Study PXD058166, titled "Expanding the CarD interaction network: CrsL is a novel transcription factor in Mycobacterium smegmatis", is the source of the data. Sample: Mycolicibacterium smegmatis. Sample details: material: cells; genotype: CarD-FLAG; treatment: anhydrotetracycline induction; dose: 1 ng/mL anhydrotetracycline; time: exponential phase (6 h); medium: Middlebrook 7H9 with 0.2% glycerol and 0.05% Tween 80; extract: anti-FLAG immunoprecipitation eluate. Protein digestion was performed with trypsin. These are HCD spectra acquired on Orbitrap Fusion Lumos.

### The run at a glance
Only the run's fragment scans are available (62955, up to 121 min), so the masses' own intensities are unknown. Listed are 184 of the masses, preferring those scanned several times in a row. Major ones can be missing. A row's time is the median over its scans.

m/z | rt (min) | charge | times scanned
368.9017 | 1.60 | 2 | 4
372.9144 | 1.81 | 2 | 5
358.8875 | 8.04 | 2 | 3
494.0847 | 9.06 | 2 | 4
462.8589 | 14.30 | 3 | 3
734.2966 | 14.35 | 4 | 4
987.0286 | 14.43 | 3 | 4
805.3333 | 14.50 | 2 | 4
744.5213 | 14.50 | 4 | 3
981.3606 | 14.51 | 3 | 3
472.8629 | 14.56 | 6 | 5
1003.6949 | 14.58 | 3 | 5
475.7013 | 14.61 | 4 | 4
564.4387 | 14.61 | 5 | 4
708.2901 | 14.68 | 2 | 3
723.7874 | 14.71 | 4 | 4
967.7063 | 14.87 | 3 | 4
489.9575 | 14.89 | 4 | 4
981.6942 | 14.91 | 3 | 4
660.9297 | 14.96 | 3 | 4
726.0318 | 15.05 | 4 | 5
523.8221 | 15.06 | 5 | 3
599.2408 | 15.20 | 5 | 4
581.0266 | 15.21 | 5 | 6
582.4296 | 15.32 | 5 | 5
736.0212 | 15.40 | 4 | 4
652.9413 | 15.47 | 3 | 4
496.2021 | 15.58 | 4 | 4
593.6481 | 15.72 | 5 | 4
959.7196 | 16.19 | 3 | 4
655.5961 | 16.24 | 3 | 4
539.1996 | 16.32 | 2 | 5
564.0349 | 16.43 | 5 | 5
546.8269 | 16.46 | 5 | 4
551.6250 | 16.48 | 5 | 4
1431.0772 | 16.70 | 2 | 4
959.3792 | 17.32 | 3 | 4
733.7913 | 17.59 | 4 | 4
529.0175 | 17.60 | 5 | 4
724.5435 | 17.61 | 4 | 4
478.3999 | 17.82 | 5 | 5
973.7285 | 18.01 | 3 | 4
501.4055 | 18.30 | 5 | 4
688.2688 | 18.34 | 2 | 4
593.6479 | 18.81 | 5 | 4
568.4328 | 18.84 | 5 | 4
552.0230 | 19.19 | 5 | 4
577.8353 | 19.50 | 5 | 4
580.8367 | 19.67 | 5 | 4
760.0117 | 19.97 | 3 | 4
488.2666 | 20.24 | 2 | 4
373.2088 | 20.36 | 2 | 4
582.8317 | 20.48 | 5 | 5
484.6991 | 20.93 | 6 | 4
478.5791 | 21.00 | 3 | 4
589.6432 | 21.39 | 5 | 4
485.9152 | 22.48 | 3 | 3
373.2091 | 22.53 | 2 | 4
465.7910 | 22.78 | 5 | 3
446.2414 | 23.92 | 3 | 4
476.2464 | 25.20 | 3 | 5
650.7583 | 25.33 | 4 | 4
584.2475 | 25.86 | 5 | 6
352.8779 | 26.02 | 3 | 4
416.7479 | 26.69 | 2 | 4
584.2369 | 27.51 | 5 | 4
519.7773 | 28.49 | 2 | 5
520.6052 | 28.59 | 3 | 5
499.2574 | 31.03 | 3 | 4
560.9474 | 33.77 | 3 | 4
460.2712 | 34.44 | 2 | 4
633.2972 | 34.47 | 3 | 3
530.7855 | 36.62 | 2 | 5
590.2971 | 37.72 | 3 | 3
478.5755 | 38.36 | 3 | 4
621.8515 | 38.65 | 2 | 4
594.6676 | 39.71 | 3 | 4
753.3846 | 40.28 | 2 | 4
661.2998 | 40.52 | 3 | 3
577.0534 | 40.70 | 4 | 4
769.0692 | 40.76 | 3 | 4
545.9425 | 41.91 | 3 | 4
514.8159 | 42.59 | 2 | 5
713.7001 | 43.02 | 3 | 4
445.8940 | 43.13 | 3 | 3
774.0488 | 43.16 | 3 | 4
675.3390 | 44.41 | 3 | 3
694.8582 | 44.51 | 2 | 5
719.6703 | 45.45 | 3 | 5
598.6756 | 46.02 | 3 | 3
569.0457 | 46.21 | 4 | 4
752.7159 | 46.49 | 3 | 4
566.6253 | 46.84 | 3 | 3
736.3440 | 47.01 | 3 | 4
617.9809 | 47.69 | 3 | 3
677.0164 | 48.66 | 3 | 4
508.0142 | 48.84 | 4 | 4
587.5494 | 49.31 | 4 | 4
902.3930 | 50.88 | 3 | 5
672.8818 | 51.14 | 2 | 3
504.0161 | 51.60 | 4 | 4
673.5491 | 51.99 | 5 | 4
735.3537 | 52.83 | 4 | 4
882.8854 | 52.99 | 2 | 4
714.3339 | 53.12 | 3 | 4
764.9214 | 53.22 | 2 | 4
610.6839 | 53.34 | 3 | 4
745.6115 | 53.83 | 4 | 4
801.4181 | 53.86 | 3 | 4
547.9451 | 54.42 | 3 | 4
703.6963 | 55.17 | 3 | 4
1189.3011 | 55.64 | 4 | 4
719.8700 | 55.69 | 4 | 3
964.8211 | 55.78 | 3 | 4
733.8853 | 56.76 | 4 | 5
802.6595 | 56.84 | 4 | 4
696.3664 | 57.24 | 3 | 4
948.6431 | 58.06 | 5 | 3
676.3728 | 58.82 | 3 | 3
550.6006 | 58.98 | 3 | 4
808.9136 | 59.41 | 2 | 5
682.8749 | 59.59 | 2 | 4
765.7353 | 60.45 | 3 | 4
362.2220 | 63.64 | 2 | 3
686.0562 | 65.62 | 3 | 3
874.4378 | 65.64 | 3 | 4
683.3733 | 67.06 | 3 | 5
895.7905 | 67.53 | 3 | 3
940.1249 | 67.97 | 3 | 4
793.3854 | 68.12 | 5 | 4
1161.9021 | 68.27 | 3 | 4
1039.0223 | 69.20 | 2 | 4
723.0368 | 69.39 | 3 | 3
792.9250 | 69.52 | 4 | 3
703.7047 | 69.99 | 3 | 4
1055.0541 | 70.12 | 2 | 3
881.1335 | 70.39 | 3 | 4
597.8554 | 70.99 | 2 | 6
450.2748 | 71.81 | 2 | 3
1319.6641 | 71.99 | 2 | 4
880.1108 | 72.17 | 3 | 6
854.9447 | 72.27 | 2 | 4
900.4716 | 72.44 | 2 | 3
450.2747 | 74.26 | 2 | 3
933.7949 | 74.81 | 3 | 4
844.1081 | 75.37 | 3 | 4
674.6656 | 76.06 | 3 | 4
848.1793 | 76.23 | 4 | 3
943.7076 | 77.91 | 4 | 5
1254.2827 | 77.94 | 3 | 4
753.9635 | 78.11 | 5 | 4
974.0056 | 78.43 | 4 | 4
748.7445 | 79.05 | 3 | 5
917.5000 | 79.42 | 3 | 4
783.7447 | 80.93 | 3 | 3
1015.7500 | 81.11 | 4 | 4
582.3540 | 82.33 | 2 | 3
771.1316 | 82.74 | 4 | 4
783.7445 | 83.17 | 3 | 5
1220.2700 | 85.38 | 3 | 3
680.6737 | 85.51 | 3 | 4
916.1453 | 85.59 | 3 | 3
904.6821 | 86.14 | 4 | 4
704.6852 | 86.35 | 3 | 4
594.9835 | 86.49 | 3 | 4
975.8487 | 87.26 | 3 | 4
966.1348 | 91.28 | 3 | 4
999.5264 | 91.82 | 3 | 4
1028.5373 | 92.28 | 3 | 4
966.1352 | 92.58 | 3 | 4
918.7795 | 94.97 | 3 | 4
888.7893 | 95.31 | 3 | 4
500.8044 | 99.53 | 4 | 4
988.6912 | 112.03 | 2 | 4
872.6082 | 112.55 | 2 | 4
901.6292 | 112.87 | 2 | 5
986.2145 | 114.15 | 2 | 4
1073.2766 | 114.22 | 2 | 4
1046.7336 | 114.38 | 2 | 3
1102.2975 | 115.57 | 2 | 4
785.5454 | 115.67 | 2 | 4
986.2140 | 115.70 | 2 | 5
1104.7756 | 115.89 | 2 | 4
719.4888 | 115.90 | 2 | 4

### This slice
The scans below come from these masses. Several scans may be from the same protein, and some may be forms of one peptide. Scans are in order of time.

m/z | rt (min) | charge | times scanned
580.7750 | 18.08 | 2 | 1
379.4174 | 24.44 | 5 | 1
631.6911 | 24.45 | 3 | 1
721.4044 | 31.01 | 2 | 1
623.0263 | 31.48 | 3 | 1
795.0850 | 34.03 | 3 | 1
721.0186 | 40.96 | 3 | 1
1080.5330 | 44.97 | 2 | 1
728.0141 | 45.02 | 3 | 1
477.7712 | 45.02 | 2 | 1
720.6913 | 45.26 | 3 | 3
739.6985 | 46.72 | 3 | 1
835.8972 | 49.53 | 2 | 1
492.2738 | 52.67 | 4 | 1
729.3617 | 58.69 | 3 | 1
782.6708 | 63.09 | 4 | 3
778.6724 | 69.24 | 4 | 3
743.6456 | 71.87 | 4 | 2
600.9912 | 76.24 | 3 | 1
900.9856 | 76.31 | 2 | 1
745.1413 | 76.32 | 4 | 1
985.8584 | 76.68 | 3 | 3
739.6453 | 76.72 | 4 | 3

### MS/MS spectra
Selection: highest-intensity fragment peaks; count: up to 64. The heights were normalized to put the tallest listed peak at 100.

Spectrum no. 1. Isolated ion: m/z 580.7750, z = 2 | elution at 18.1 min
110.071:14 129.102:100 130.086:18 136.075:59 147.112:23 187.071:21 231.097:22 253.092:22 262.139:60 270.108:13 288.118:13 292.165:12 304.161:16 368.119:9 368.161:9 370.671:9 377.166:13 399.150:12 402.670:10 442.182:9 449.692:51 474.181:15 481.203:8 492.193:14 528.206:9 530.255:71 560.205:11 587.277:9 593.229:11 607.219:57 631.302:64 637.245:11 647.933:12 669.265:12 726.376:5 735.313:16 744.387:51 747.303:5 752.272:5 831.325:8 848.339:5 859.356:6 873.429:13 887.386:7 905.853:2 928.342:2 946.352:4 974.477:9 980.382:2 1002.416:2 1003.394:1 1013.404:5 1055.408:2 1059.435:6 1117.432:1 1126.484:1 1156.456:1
First choice: GETELTPEER [confident]
Peak identities: 744.387: y6; 187.071: b2; 304.161: y2; 873.429: y7; 270.108: b3-H2O; 288.118: b3; 399.150: b4-H2O; 974.477: y8; 726.376: y6-H2O

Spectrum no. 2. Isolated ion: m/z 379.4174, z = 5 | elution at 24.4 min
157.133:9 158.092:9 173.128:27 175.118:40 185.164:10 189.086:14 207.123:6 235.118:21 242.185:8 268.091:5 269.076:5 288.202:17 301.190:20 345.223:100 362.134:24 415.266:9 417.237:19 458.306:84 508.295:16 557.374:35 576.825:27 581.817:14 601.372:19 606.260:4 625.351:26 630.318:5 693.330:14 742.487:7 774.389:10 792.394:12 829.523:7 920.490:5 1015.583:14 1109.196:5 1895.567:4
First choice: DTSLKVPHGESGKVIGIR [confident]
Peak identities: 345.223: y3; 458.306: y4; 175.118: y1; 557.374: y5; 576.825: y11²⁺; 625.351: y12²⁺; 235.118: int(PH); 417.237: y12³⁺; 288.202: y2; 508.295: y10²⁺; 1015.583: y10; 189.086: a2; 158.092: y1-NH3; 415.266: y8²⁺; 242.185: int(LK); 742.487: y7; 829.523: y8; 207.123: int(PH-CO)

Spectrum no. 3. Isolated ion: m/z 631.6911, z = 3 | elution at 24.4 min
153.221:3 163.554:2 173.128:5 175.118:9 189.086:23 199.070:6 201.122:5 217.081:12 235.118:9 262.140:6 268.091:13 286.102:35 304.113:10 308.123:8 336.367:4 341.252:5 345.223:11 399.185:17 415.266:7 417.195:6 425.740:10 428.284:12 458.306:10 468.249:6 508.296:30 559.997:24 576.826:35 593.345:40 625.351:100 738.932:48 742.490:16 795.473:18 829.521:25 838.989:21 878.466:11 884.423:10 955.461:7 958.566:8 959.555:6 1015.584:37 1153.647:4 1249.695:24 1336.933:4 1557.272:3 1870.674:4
Same neutral mass as scan 2, at another charge and at about the same time. The peaks in common include that scan's y4, y7, y8, y8²⁺, y10, y10²⁺, y11²⁺ and y12²⁺.
First choice: DTSLKVPHGESGKVIGIR [confident]
Peak identities: 625.351: y12²⁺; 738.932: y14²⁺; 593.345: y17³⁺; 1015.584: y10; 576.826: y11²⁺; 286.102: b3-H2O; 508.296: y10²⁺; 829.521: y8; 1249.695: y12; 189.086: a2; 838.989: y16²⁺; 795.473: y15²⁺; 399.185: b4-H2O; 742.490: y7; 428.284: int(SLKV); 217.081: b2; 345.223: y3; 878.466: b8; 458.306: y4; 304.113: b3; 235.118: int(PH); 175.118: y1; 958.566: y9; 415.266: y8²⁺; 417.195: b4; 468.249: b9²⁺; 199.070: b2-H2O; 173.128: int(SL-CO); 201.122: int(SL); 341.252: int(LKV)

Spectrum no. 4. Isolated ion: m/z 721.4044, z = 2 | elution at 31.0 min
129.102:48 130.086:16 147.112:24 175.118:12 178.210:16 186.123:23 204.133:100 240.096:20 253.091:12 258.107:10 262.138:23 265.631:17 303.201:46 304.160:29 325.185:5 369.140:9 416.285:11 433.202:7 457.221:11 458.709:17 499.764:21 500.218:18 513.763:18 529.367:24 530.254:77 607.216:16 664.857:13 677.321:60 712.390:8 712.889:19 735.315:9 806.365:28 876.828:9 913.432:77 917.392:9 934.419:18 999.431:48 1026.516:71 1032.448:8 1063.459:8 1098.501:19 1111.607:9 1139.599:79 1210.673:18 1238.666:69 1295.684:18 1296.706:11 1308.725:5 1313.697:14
First choice: IGAEVRDGDILVGK [probable]
Peak identities: 204.133: y2; 1139.599: b11; 913.432: b9; 1026.516: b10; 1238.666: b12; 129.102: y1-H2O; 303.201: y3; 147.112: y1; 529.367: y5; 186.123: y2-H2O; 240.096: int(GAE-H2O); 712.889: p-NH3²⁺; 513.763: b10²⁺; 1295.684: b13; 1210.673: a12; 130.086: y1-NH3; 664.857: y13²⁺; 457.221: b9²⁺; 416.285: y4; 258.107: int(GAE); 1111.607: a11; 712.390: p-H2O²⁺

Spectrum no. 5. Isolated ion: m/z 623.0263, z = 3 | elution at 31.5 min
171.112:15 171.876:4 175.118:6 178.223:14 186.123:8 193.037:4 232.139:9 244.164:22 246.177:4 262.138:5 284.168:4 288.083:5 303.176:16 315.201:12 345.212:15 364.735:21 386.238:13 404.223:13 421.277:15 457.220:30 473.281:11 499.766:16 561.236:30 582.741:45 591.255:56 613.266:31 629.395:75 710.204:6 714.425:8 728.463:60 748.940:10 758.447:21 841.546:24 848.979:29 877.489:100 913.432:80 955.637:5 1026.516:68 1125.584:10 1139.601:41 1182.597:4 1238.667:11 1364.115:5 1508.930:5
Relative to scan 4, the neutral mass is about 425.26 Da heavier. Recurring here: that scan's b9, b9²⁺, b10, b11 and b12. Moved by the same mass, divided by the ion's charge: that scan's y2 to 629.395 (y6 here), y3 to 728.463 (y7 here), y4 to 841.546 (y8 here), y13²⁺ to 877.489 (y17²⁺ here).
First choice: IGAEVRDGDILVGKVTPK [confident]
Peak identities: 877.489: y17²⁺; 913.432: b9; 629.395: y6; 1026.516: b10; 728.463: y7; 1139.601: b11; 457.220: b9²⁺; 848.979: y16²⁺; 841.546: y8; 244.164: y2; 364.735: y7²⁺; 421.277: y8²⁺; 345.212: y3; 171.112: b2; 386.238: int(GKVT); 315.201: y6²⁺; 1238.667: b12; 748.940: y14²⁺; 186.123: int(GK); 288.083: int(DGD)

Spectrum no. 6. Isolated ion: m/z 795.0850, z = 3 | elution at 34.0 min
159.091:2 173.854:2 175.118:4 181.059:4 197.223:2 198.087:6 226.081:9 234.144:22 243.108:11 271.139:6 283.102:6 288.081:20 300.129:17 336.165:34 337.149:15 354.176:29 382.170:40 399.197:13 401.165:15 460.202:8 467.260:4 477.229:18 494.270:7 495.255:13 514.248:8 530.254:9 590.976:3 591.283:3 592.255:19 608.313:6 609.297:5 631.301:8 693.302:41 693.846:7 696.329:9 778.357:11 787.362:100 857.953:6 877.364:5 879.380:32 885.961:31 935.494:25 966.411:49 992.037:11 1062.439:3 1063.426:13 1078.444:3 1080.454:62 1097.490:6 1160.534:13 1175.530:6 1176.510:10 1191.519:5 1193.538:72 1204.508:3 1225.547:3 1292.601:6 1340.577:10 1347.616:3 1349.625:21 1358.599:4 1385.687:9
First choice: DGDILVGKVTPKGETELTPEER [probable]
Peak identities: 885.961: y16²⁺; 935.494: y17²⁺; 288.081: b3; 401.165: b4; 1160.534: y10; 992.037: y18²⁺; 530.254: y4; 1385.687: y12; 514.248: b5; 631.301: y5; 175.118: y1

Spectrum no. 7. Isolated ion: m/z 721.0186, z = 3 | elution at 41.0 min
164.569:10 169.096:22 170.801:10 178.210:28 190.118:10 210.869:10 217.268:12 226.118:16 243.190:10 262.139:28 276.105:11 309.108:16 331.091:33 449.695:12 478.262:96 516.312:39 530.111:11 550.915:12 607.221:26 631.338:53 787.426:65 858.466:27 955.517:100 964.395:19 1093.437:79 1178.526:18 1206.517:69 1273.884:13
First choice: VFSREDDDELPAGVN[Deamidated]ELVR [probable]
Peak identities: 955.517: y9; 478.262: y9²⁺; 1093.437: b9; 1206.517: b10; 787.426: y7; 631.338: y5; 516.312: y4; 858.466: y8; 169.096: int(PA); 964.395: b8; 1178.526: a10; 226.118: int(PAG)

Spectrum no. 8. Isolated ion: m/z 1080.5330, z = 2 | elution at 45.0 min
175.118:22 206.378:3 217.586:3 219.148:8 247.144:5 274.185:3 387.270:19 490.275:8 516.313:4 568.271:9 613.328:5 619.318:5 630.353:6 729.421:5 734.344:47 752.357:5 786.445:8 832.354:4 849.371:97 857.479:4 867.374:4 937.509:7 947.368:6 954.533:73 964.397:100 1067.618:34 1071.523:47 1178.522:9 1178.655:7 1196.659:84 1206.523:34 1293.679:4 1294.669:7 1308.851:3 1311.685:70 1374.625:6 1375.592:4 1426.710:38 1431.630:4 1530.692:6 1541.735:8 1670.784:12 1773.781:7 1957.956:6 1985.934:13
Relative to scan 7, the neutral mass is about 0.98 Da lighter. The peaks in common include that scan's b8, b10 and y4. Shifted by that mass: that scan's y5 to 630.353, y7 to 786.445, y8 to 857.479, y9 to 954.533.
First choice: VFSREDDDELPAGVNELVR [confident]
Peak identities: 964.397: b8; 849.371: b7; 1196.659: y11; 954.533: y9; 1311.685: y12; 1071.523: p-H2O²⁺; 734.344: b6; 1426.710: y13; 1206.523: b10; 1067.618: y10; 175.118: y1; 387.270: y3; 1985.934: b18; 1670.784: y15; 568.271: int(PAGVNE); 1178.522: a10; 786.445: y7; 1541.735: y14; 490.275: b4; 219.148: a2; 937.509: y9-NH3; 1773.781: b16; 1294.669: y12-NH3; 1178.655: y11-H2O; 1530.692: b14; 1374.625: b12; 630.353: y5; 947.368: b8-NH3; 247.144: b2; 729.421: y6; 613.328: y5-NH3; 619.318: b5; 857.479: y8; 1293.679: y12-H2O; 1431.630: b13; 516.313: y4; 274.185: y2

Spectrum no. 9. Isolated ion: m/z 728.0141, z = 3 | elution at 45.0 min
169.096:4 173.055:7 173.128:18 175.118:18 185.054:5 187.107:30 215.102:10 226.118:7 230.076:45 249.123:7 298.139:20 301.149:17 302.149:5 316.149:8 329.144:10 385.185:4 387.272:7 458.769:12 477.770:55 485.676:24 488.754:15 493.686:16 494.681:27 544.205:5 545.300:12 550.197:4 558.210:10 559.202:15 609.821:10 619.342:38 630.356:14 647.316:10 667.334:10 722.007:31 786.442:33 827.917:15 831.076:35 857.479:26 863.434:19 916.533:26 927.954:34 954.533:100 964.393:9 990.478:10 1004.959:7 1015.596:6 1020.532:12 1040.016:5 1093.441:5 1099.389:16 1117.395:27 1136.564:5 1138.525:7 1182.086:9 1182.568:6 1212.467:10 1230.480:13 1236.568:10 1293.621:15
Compared with scan 8, the neutral mass is about 21.97 Da heavier. The peaks in common include scan 8's b8, y1, y3, y5, y7, y8 and y9.
First choice: VFSREDDDELPAGVNELVR plus a sodium ion in place of a proton (+21.982 Da), site not determined [probable]
Peak identities: 954.533: y9; 477.770: y9²⁺; 786.442: y7; 722.007: p-H2O³⁺; 857.479: y8; 175.118: y1; 630.356: y5; 609.821: y11²⁺; 558.210: b9²⁺; 667.334: y12²⁺; 964.393: b8; 226.118: int(PAG); 387.272: y3

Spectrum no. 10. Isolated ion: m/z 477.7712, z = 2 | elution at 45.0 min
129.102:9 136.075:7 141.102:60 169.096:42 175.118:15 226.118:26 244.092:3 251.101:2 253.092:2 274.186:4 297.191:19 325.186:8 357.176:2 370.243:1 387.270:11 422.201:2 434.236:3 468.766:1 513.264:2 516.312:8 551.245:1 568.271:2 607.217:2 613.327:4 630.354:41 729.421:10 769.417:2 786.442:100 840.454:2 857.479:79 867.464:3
Relative to scan 8, this peptide measures about 1205.52 Da lighter. Recurring here: that scan's y1, y2, y3, y4, y5, y6, y7 and y8. Moved by the same mass: scan 8's b12 to 169.096 (b2 here), b16 to 568.271 (b6 here).
First choice: PAGVNELVR [confident]
Peak identities: 786.442: y7; 857.479: y8; 141.102: a2; 169.096: b2; 630.354: y5; 226.118: b3; 297.191: a4; 175.118: y1; 387.270: y3; 729.421: y6; 516.312: y4; 325.186: b4; 613.327: y5-NH3; 274.186: y2; 244.092: int(NE); 357.176: int(NEL); 422.201: b5-NH3; 769.417: y7-NH3; 568.271: b6; 840.454: y8-NH3; 551.245: b6-NH3; 370.243: y3-NH3; 468.766: p-H2O²⁺

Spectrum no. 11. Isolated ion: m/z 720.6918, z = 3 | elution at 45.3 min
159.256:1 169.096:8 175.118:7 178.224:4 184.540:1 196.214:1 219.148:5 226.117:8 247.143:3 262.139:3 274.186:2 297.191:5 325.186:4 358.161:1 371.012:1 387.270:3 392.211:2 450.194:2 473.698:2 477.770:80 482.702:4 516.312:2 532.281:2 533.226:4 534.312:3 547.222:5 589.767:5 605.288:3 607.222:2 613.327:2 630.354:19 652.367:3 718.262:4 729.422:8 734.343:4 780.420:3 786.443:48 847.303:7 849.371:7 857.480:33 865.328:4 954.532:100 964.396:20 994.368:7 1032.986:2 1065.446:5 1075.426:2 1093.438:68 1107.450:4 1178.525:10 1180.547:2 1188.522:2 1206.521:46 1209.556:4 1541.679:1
Same neutral mass as scan 8, in a different charge state and at about the same time. The peaks in common include scan 8's y2, y3, y4, y5, y6, y7, y8 and y9.
First choice: VFSREDDDELPAGVNELVR [confident]
Peak identities: 954.532: y9; 477.770: y9²⁺; 1093.438: b9; 786.443: y7; 1206.521: b10; 857.480: y8; 964.396: b8; 630.354: y5; 1178.525: a10; 226.117: int(PAG); 169.096: int(PA); 729.422: y6; 849.371: b7; 175.118: y1; 219.148: a2; 1065.446: a9; 547.222: b9²⁺; 325.186: int(PAGV); 734.343: b6; 482.702: b8²⁺; 534.312: y10²⁺; 387.270: y3; 247.143: b2; 516.312: y4; 1075.426: b9-H2O; 613.327: y5-NH3; 274.186: y2; 473.698: b8-H2O²⁺; 358.161: int(DEL)

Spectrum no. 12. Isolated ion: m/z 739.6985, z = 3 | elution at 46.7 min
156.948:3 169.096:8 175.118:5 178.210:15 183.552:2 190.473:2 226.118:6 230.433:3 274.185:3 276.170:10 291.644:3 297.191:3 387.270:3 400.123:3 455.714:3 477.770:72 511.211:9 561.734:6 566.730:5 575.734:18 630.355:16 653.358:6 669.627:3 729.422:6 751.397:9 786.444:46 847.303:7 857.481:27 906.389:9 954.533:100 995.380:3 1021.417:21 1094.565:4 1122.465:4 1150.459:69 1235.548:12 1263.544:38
Compared with scan 11, this peptide measures about 57.02 Da heavier. The peaks in common include scan 11's y2, y3, y5, y6, y7, y8, y9 and y9²⁺. Shifted by that mass, divided by the ion's charge: that scan's b7 to 906.389, b8 to 1021.417, b8²⁺ to 511.211, b9 to 1150.459, b9²⁺ to 575.734.
First choice: [Carbamidomethyl]-VFSREDDDELPAGVNELVR [likely]
Peak identities: 954.533: y9; 477.770: y9²⁺; 1150.459: b9; 786.444: y7; 1263.544: b10; 857.481: y8; 1021.417: b8; 575.734: b9²⁺; 630.355: y5; 1235.548: a10; 276.170: a2; 906.389: b7; 511.211: b8²⁺; 169.096: int(PA); 226.118: int(PAG); 729.422: y6; 175.118: y1; 566.730: b9-H2O²⁺; 1122.465: a9; 274.185: y2; 387.270: y3

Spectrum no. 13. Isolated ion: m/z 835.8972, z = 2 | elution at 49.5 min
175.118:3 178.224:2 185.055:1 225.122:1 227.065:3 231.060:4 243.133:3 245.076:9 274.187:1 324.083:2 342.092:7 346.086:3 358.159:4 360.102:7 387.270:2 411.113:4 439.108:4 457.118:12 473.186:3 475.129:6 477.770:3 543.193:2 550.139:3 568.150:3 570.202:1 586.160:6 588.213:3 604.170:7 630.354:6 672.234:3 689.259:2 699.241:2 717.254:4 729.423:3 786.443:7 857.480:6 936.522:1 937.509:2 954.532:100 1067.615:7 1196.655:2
Against scan 8, the neutral mass is about 489.27 Da lighter. The peaks in common include that scan's y3, y5, y6, y7, y8, y9, y10 and y11. Moved by the same mass: that scan's b6 to 245.076 (b2 here), b7 to 360.102 (b3 here), b8 to 475.129 (b4 here), b10 to 717.254 (b6 here).
First choice: EDDDELPAGVNELVR [confident]
Peak identities: 954.532: y9; 457.118: b4-H2O; 245.076: b2; 1067.615: y10; 604.170: b5; 342.092: b3-H2O; 360.102: b3; 786.443: y7; 586.160: b5-H2O; 475.129: b4; 630.354: y5; 857.480: y8; 358.159: int(DEL); 717.254: b6; 231.060: int(DD); 477.770: y9²⁺; 175.118: y1; 346.086: int(DDD); 243.133: int(EL); 473.186: int(DDEL); 227.065: b2-H2O; 729.423: y6; 1196.655: y11; 387.270: y3; 699.241: b6-H2O; 937.509: y9-NH3; 689.259: a6; 936.522: y9-H2O; 225.122: int(EL-H2O); 274.187: y2

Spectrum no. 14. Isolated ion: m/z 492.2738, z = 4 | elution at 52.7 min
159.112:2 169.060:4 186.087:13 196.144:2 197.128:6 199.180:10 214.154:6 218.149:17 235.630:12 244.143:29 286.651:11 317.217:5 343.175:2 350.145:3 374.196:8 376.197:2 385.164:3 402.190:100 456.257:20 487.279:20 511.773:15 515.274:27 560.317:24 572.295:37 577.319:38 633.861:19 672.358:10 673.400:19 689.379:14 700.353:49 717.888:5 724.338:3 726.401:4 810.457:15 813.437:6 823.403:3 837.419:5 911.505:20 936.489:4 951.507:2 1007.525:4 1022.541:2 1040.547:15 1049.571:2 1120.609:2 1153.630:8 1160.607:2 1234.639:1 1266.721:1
First choice: RMNIGQILETHLGWVAK [confident]
Peak identities: 402.190: b3; 700.353: b6; 577.319: y10²⁺; 572.295: b5; 515.274: b4; 560.317: y5; 456.257: y8²⁺; 487.279: a4; 911.505: y8; 633.861: y11²⁺; 673.400: y6; 218.149: y2; 1040.547: y9; 511.773: y9-H2O²⁺; 810.457: y7; 689.379: y12-NH3²⁺; 186.087: int(GQ); 286.651: b5²⁺; 672.358: a6; 1153.630: y10; 374.196: a3; 813.437: b7; 317.217: y3; 717.888: y13-NH3²⁺; 726.401: y13²⁺; 385.164: b3-NH3; 343.175: int(GWV); 159.112: y3²⁺; 1022.541: y9-H2O; 1266.721: y11

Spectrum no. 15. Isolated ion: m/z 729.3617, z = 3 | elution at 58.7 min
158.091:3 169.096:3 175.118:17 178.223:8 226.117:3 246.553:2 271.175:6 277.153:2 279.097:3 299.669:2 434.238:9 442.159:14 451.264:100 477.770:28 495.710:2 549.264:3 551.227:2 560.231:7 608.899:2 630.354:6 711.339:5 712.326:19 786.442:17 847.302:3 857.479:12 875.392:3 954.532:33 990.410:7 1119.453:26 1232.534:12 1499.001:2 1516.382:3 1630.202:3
First choice: [Delta:H(2)C(2)]-VFSREDDDELPAGVNELVR [unlikely]
Peak identities: 954.532: y9; 477.770: y9²⁺; 1119.453: b9; 175.118: y1; 786.442: y7; 1232.534: b10; 857.479: y8; 560.231: b9²⁺; 990.410: b8; 630.354: y5; 169.096: int(PA); 226.117: int(PAG); 875.392: b7; 158.091: y1-NH3; 495.710: b8²⁺; 551.227: b9-H2O²⁺

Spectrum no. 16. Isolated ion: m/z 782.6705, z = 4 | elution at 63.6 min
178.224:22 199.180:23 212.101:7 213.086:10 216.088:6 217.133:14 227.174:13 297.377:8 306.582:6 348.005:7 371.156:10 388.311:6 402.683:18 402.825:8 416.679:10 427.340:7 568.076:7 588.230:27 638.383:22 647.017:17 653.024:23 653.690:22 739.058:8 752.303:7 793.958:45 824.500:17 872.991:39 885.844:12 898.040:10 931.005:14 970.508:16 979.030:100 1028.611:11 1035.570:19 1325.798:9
First choice: ILPVEDM[Oxidation]PFLPDGTPVDIILNTHGVPRR [possible]
Peak identities: 979.030: y18²⁺; 793.958: y14²⁺; 872.991: y16²⁺; 588.230: int(PVEDM[Oxidation]); 199.180: a2; 653.024: y18³⁺; 638.383: y11²⁺; 1035.570: y19²⁺; 970.508: y18-NH3²⁺; 227.174: b2; 371.156: int(PDGT); 213.086: int(PD)

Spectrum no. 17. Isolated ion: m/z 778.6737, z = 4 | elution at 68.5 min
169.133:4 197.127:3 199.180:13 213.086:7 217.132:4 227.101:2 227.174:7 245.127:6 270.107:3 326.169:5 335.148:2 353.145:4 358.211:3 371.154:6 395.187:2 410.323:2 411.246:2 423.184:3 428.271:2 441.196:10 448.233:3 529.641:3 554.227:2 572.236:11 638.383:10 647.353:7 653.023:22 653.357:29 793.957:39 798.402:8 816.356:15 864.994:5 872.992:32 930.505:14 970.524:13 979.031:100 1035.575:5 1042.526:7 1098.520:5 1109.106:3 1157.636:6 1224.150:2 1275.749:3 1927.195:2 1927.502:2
First choice: ILPVEDMPFLPDGTPVDIILNTHGVPRR [probable]
Peak identities: 979.031: y18²⁺; 793.957: y14²⁺; 872.992: y16²⁺; 653.357: y18³⁺ iso1; 653.023: y18³⁺; 930.505: y17²⁺; 970.524: y18-NH3²⁺; 199.180: a2; 572.236: int(PVEDM); 441.196: int(PVED); 638.383: y11²⁺; 798.402: b7; 227.174: b2; 1042.526: b9; 213.086: int(PD); 1157.636: y21²⁺; 371.154: int(PDGT); 245.127: int(PF); 326.169: int(PVE); 1035.575: y19²⁺; 169.133: int(PV-CO); 217.132: int(PF-CO); 529.641: y14³⁺; 358.211: int(PFL); 1109.106: y20²⁺; 1275.749: y11; 197.127: int(PV); 270.107: int(PDG); 411.246: y3-NH3; 428.271: y3

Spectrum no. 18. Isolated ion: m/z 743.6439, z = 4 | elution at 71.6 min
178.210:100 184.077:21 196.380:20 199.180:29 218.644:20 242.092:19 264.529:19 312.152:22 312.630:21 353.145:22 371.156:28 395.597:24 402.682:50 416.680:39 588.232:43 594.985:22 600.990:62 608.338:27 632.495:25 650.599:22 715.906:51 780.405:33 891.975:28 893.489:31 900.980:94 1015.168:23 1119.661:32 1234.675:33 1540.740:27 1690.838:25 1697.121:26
First choice: ILPVEDM[Oxidation]PFLPDGTPVDIILNTHGVPR [possible]
Peak identities: 900.980: y17²⁺; 600.990: y17³⁺; 715.906: y13²⁺; 588.232: int(PVEDM[Oxidation]); 780.405: y7; 1234.675: y11; 1119.661: y10; 893.489: y8; 199.180: a2; 371.156: int(PDGT); 891.975: y17-H2O²⁺; 312.152: int(PVD)

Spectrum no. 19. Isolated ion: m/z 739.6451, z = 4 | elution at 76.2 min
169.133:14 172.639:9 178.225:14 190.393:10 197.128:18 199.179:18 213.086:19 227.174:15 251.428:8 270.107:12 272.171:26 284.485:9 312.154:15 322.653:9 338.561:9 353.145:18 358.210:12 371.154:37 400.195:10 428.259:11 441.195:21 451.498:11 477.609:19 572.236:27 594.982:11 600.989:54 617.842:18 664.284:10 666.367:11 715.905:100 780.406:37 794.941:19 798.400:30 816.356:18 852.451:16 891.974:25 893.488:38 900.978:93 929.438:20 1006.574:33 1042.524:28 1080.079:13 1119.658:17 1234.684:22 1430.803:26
Against scan 17, the neutral mass is about 156.11 Da lighter. Recurring here: scan 17's b2, b7 and b9. Moved by the same mass, divided by the ion's charge: that scan's y11 to 1119.658 (y10 here), y14²⁺ to 715.905 (y13²⁺ here), y14³⁺ to 477.609 (y13³⁺ here), y16²⁺ to 794.941 (y15²⁺ here), y17²⁺ to 852.451 (y16²⁺ here).
First choice: ILPVEDMPFLPDGTPVDIILNTHGVPR [confident]
Peak identities: 715.905: y13²⁺; 900.978: y17²⁺; 600.989: y17³⁺; 893.488: y8; 371.154: int(PDGT); 780.406: y7; 1006.574: y9; 798.400: b7; 1042.524: b9; 572.236: int(PVEDM); 1430.803: y13; 272.171: y2; 891.974: y17-H2O²⁺; 1234.684: y11; 441.195: int(PVED); 794.941: y15²⁺; 213.086: int(PD); 477.609: y13³⁺; 197.128: int(PV); 199.179: a2; 617.842: y11²⁺; 1119.658: y10; 852.451: y16²⁺; 312.154: int(PVD); 227.174: b2; 169.133: int(PV-CO); 358.210: int(PFL); 270.107: int(PDG); 428.259: y4; 666.367: y6

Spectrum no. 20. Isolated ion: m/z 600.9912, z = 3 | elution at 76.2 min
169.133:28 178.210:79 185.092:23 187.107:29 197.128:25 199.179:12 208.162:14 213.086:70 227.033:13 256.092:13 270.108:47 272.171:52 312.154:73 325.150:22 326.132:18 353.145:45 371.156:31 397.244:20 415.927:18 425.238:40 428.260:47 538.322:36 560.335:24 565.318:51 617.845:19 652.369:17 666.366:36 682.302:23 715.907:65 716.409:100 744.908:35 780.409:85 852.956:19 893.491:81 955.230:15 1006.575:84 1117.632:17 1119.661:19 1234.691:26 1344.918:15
Compared with scan 19, this peptide measures about 1154.60 Da lighter. Recurring here: that scan's y6, y7, y8, y9, y10, y11, y11²⁺ and y13²⁺.
First choice: PDGTPVDIILNTHGVPR [confident]
Peak identities: 716.409: y13²⁺ iso1; 780.409: y7; 1006.575: y9; 893.491: y8; 312.154: int(PVD); 213.086: b2; 715.907: y13²⁺; 272.171: y2; 565.318: y5; 428.260: y4; 270.108: b3; 353.145: b4-H2O; 425.238: int(PVDI); 666.366: y6; 538.322: int(PVDII); 371.156: b4; 169.133: int(PV-CO); 1234.691: y11; 197.128: int(PV); 560.335: y10²⁺; 185.092: a2; 682.302: b7; 617.845: y11²⁺; 1119.661: y10

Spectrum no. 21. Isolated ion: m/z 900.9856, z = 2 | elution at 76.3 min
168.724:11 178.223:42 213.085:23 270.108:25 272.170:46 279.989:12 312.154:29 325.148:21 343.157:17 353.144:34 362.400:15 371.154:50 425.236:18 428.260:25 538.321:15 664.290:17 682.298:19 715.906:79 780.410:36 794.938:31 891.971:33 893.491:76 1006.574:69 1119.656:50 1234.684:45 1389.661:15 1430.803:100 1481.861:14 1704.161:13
Same neutral mass as scan 20, at another charge and at about the same time. Recurring here: scan 20's y2, y4, y7, y8, y9, y10, y11 and y13²⁺.
First choice: PDGTPVDIILNTHGVPR [confident]
Peak identities: 1430.803: y13; 715.906: y13²⁺; 893.491: y8; 1006.574: y9; 371.154: b4; 1119.656: y10; 272.170: y2; 1234.684: y11; 780.410: y7; 353.144: b4-H2O; 891.971: p-H2O²⁺; 794.938: y15²⁺; 312.154: int(PVD); 270.108: b3; 428.260: y4; 213.085: b2; 682.298: b7; 425.236: int(PVDI); 343.157: a4; 664.290: b7-H2O; 538.321: int(PVDII)

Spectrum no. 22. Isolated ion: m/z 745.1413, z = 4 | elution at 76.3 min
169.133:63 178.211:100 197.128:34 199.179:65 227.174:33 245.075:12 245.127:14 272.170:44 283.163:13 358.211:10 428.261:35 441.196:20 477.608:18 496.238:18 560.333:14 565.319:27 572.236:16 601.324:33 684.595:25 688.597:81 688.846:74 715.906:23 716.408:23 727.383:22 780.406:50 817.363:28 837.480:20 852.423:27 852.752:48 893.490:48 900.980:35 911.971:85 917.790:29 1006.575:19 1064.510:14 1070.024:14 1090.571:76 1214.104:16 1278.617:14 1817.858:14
First choice: ILPVEDMPFLPDGTPVDIILNTHGVPR with a sodium ion in place of a proton (+21.982 Da); the site is not settled [possible]
Peak identities: 911.971: y17²⁺; 688.597: y25⁴⁺; 1090.571: y20²⁺; 688.846: y25⁴⁺ iso1; 199.179: a2; 169.133: int(PV-CO); 780.406: y7; 852.752: y23³⁺ iso1; 893.490: y8; 272.170: y2; 428.261: y4; 197.128: int(PV); 227.174: b2; 917.790: y25³⁺; 852.423: y23³⁺; 565.319: y5; 716.408: y13²⁺ iso1; 715.906: y13²⁺; 727.383: y20³⁺; 441.196: int(PVED); 1006.575: y9; 477.608: y13³⁺; 572.236: int(PVEDM); 560.333: y10²⁺; 245.127: int(PF); 283.163: y5²⁺; 245.075: int(ED); 358.211: int(PFL)

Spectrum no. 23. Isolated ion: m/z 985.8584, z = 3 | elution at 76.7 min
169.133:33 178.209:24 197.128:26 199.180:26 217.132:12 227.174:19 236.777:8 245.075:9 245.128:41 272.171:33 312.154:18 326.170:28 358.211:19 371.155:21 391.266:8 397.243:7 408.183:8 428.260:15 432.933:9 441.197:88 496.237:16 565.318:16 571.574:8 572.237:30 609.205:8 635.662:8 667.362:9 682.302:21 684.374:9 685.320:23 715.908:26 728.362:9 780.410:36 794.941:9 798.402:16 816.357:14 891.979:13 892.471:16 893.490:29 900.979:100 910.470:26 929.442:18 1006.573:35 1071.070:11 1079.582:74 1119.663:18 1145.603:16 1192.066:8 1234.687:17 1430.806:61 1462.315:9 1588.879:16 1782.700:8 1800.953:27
Same neutral mass as scan 19, in a different charge state. The peaks in common include scan 19's y8, y9, y10, y11, y13, y13²⁺, y15²⁺ and y17²⁺.
First choice: ILPVEDMPFLPDGTPVDIILNTHGVPR [confident]
Peak identities: 900.979: y17²⁺; 441.197: int(PVED); 1079.582: y20²⁺; 1430.806: y13; 245.128: int(PF); 780.410: y7; 1006.573: y9; 169.133: int(PV-CO); 272.171: y2; 572.237: int(PVEDM); 893.490: y8; 326.170: int(PVE); 1800.953: y17; 910.470: y25³⁺; 197.128: int(PV); 715.908: y13²⁺; 199.180: a2; 371.155: int(PDGT); 358.211: int(PFL); 227.174: b2; 1119.663: y10; 312.154: int(PVD); 1234.687: y11; 1588.879: y15; 798.402: b7; 892.471: y17-NH3²⁺; 565.318: y5; 428.260: y4; 891.979: y17-H2O²⁺; 217.132: int(PF-CO); 1071.070: y20-NH3²⁺; 667.362: b6; 794.941: y15²⁺; 245.075: int(ED)

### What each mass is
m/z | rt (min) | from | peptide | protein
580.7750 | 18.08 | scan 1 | GETELTPEER | rpoB
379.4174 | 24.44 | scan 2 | DTSLKVPHGESGKVIGIR | rpoB
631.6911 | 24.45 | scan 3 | DTSLKVPHGESGKVIGIR | rpoB
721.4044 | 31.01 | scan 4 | IGAEVRDGDILVGK | rpoB
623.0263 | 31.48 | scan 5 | IGAEVRDGDILVGKVTPK | rpoB
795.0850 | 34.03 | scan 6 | DGDILVGKVTPKGETELTPEER | rpoB
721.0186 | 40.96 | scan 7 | VFSREDDDELPAGVN[Deamidated]ELVR | rpoB
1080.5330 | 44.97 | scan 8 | VFSREDDDELPAGVNELVR | rpoB
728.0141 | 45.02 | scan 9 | VFSREDDDELPAGVNELVR with a sodium ion in place of a proton (+21.982 Da); the site is not settled | rpoB
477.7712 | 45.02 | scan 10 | PAGVNELVR | rpoB
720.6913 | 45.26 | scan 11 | VFSREDDDELPAGVNELVR | rpoB
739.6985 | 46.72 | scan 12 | [Carbamidomethyl]-VFSREDDDELPAGVNELVR (uncertain) | rpoB, if the peptide is right
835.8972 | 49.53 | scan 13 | EDDDELPAGVNELVR | rpoB
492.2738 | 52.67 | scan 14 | RMNIGQILETHLGWVAK | rpoB
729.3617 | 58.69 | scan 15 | [Delta:H(2)C(2)]-VFSREDDDELPAGVNELVR (only a guess) | rpoB, if the peptide is right
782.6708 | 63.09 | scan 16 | ILPVEDM[Oxidation]PFLPDGTPVDIILNTHGVPRR (uncertain) | rpoB, if the peptide is right
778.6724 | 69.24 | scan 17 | ILPVEDMPFLPDGTPVDIILNTHGVPRR | rpoB
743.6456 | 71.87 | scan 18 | ILPVEDM[Oxidation]PFLPDGTPVDIILNTHGVPR (uncertain) | rpoB, if the peptide is right
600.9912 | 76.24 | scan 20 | PDGTPVDIILNTHGVPR | rpoB
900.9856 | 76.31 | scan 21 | PDGTPVDIILNTHGVPR | rpoB
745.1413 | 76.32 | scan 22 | ILPVEDMPFLPDGTPVDIILNTHGVPR with a sodium ion in place of a proton (+21.982 Da) (unlocalised) (only a guess) | rpoB, if the peptide is right
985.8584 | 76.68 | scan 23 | ILPVEDMPFLPDGTPVDIILNTHGVPR | rpoB
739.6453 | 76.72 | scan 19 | ILPVEDMPFLPDGTPVDIILNTHGVPR | rpoB

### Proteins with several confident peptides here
- Scans 1, 2, 3, 4, 5, 6, 7, 8, 9, 10, 11, 13, 14, 17, 19, 20, 21 and 23: 12 peptides of DNA-directed RNA polymerase subunit beta (rpoB, P60281). These scans cover residues 783-810, 825-861 and 889-932 of its 1169 residues. Scans 12, 15, 16, 18 and 22 may belong here too.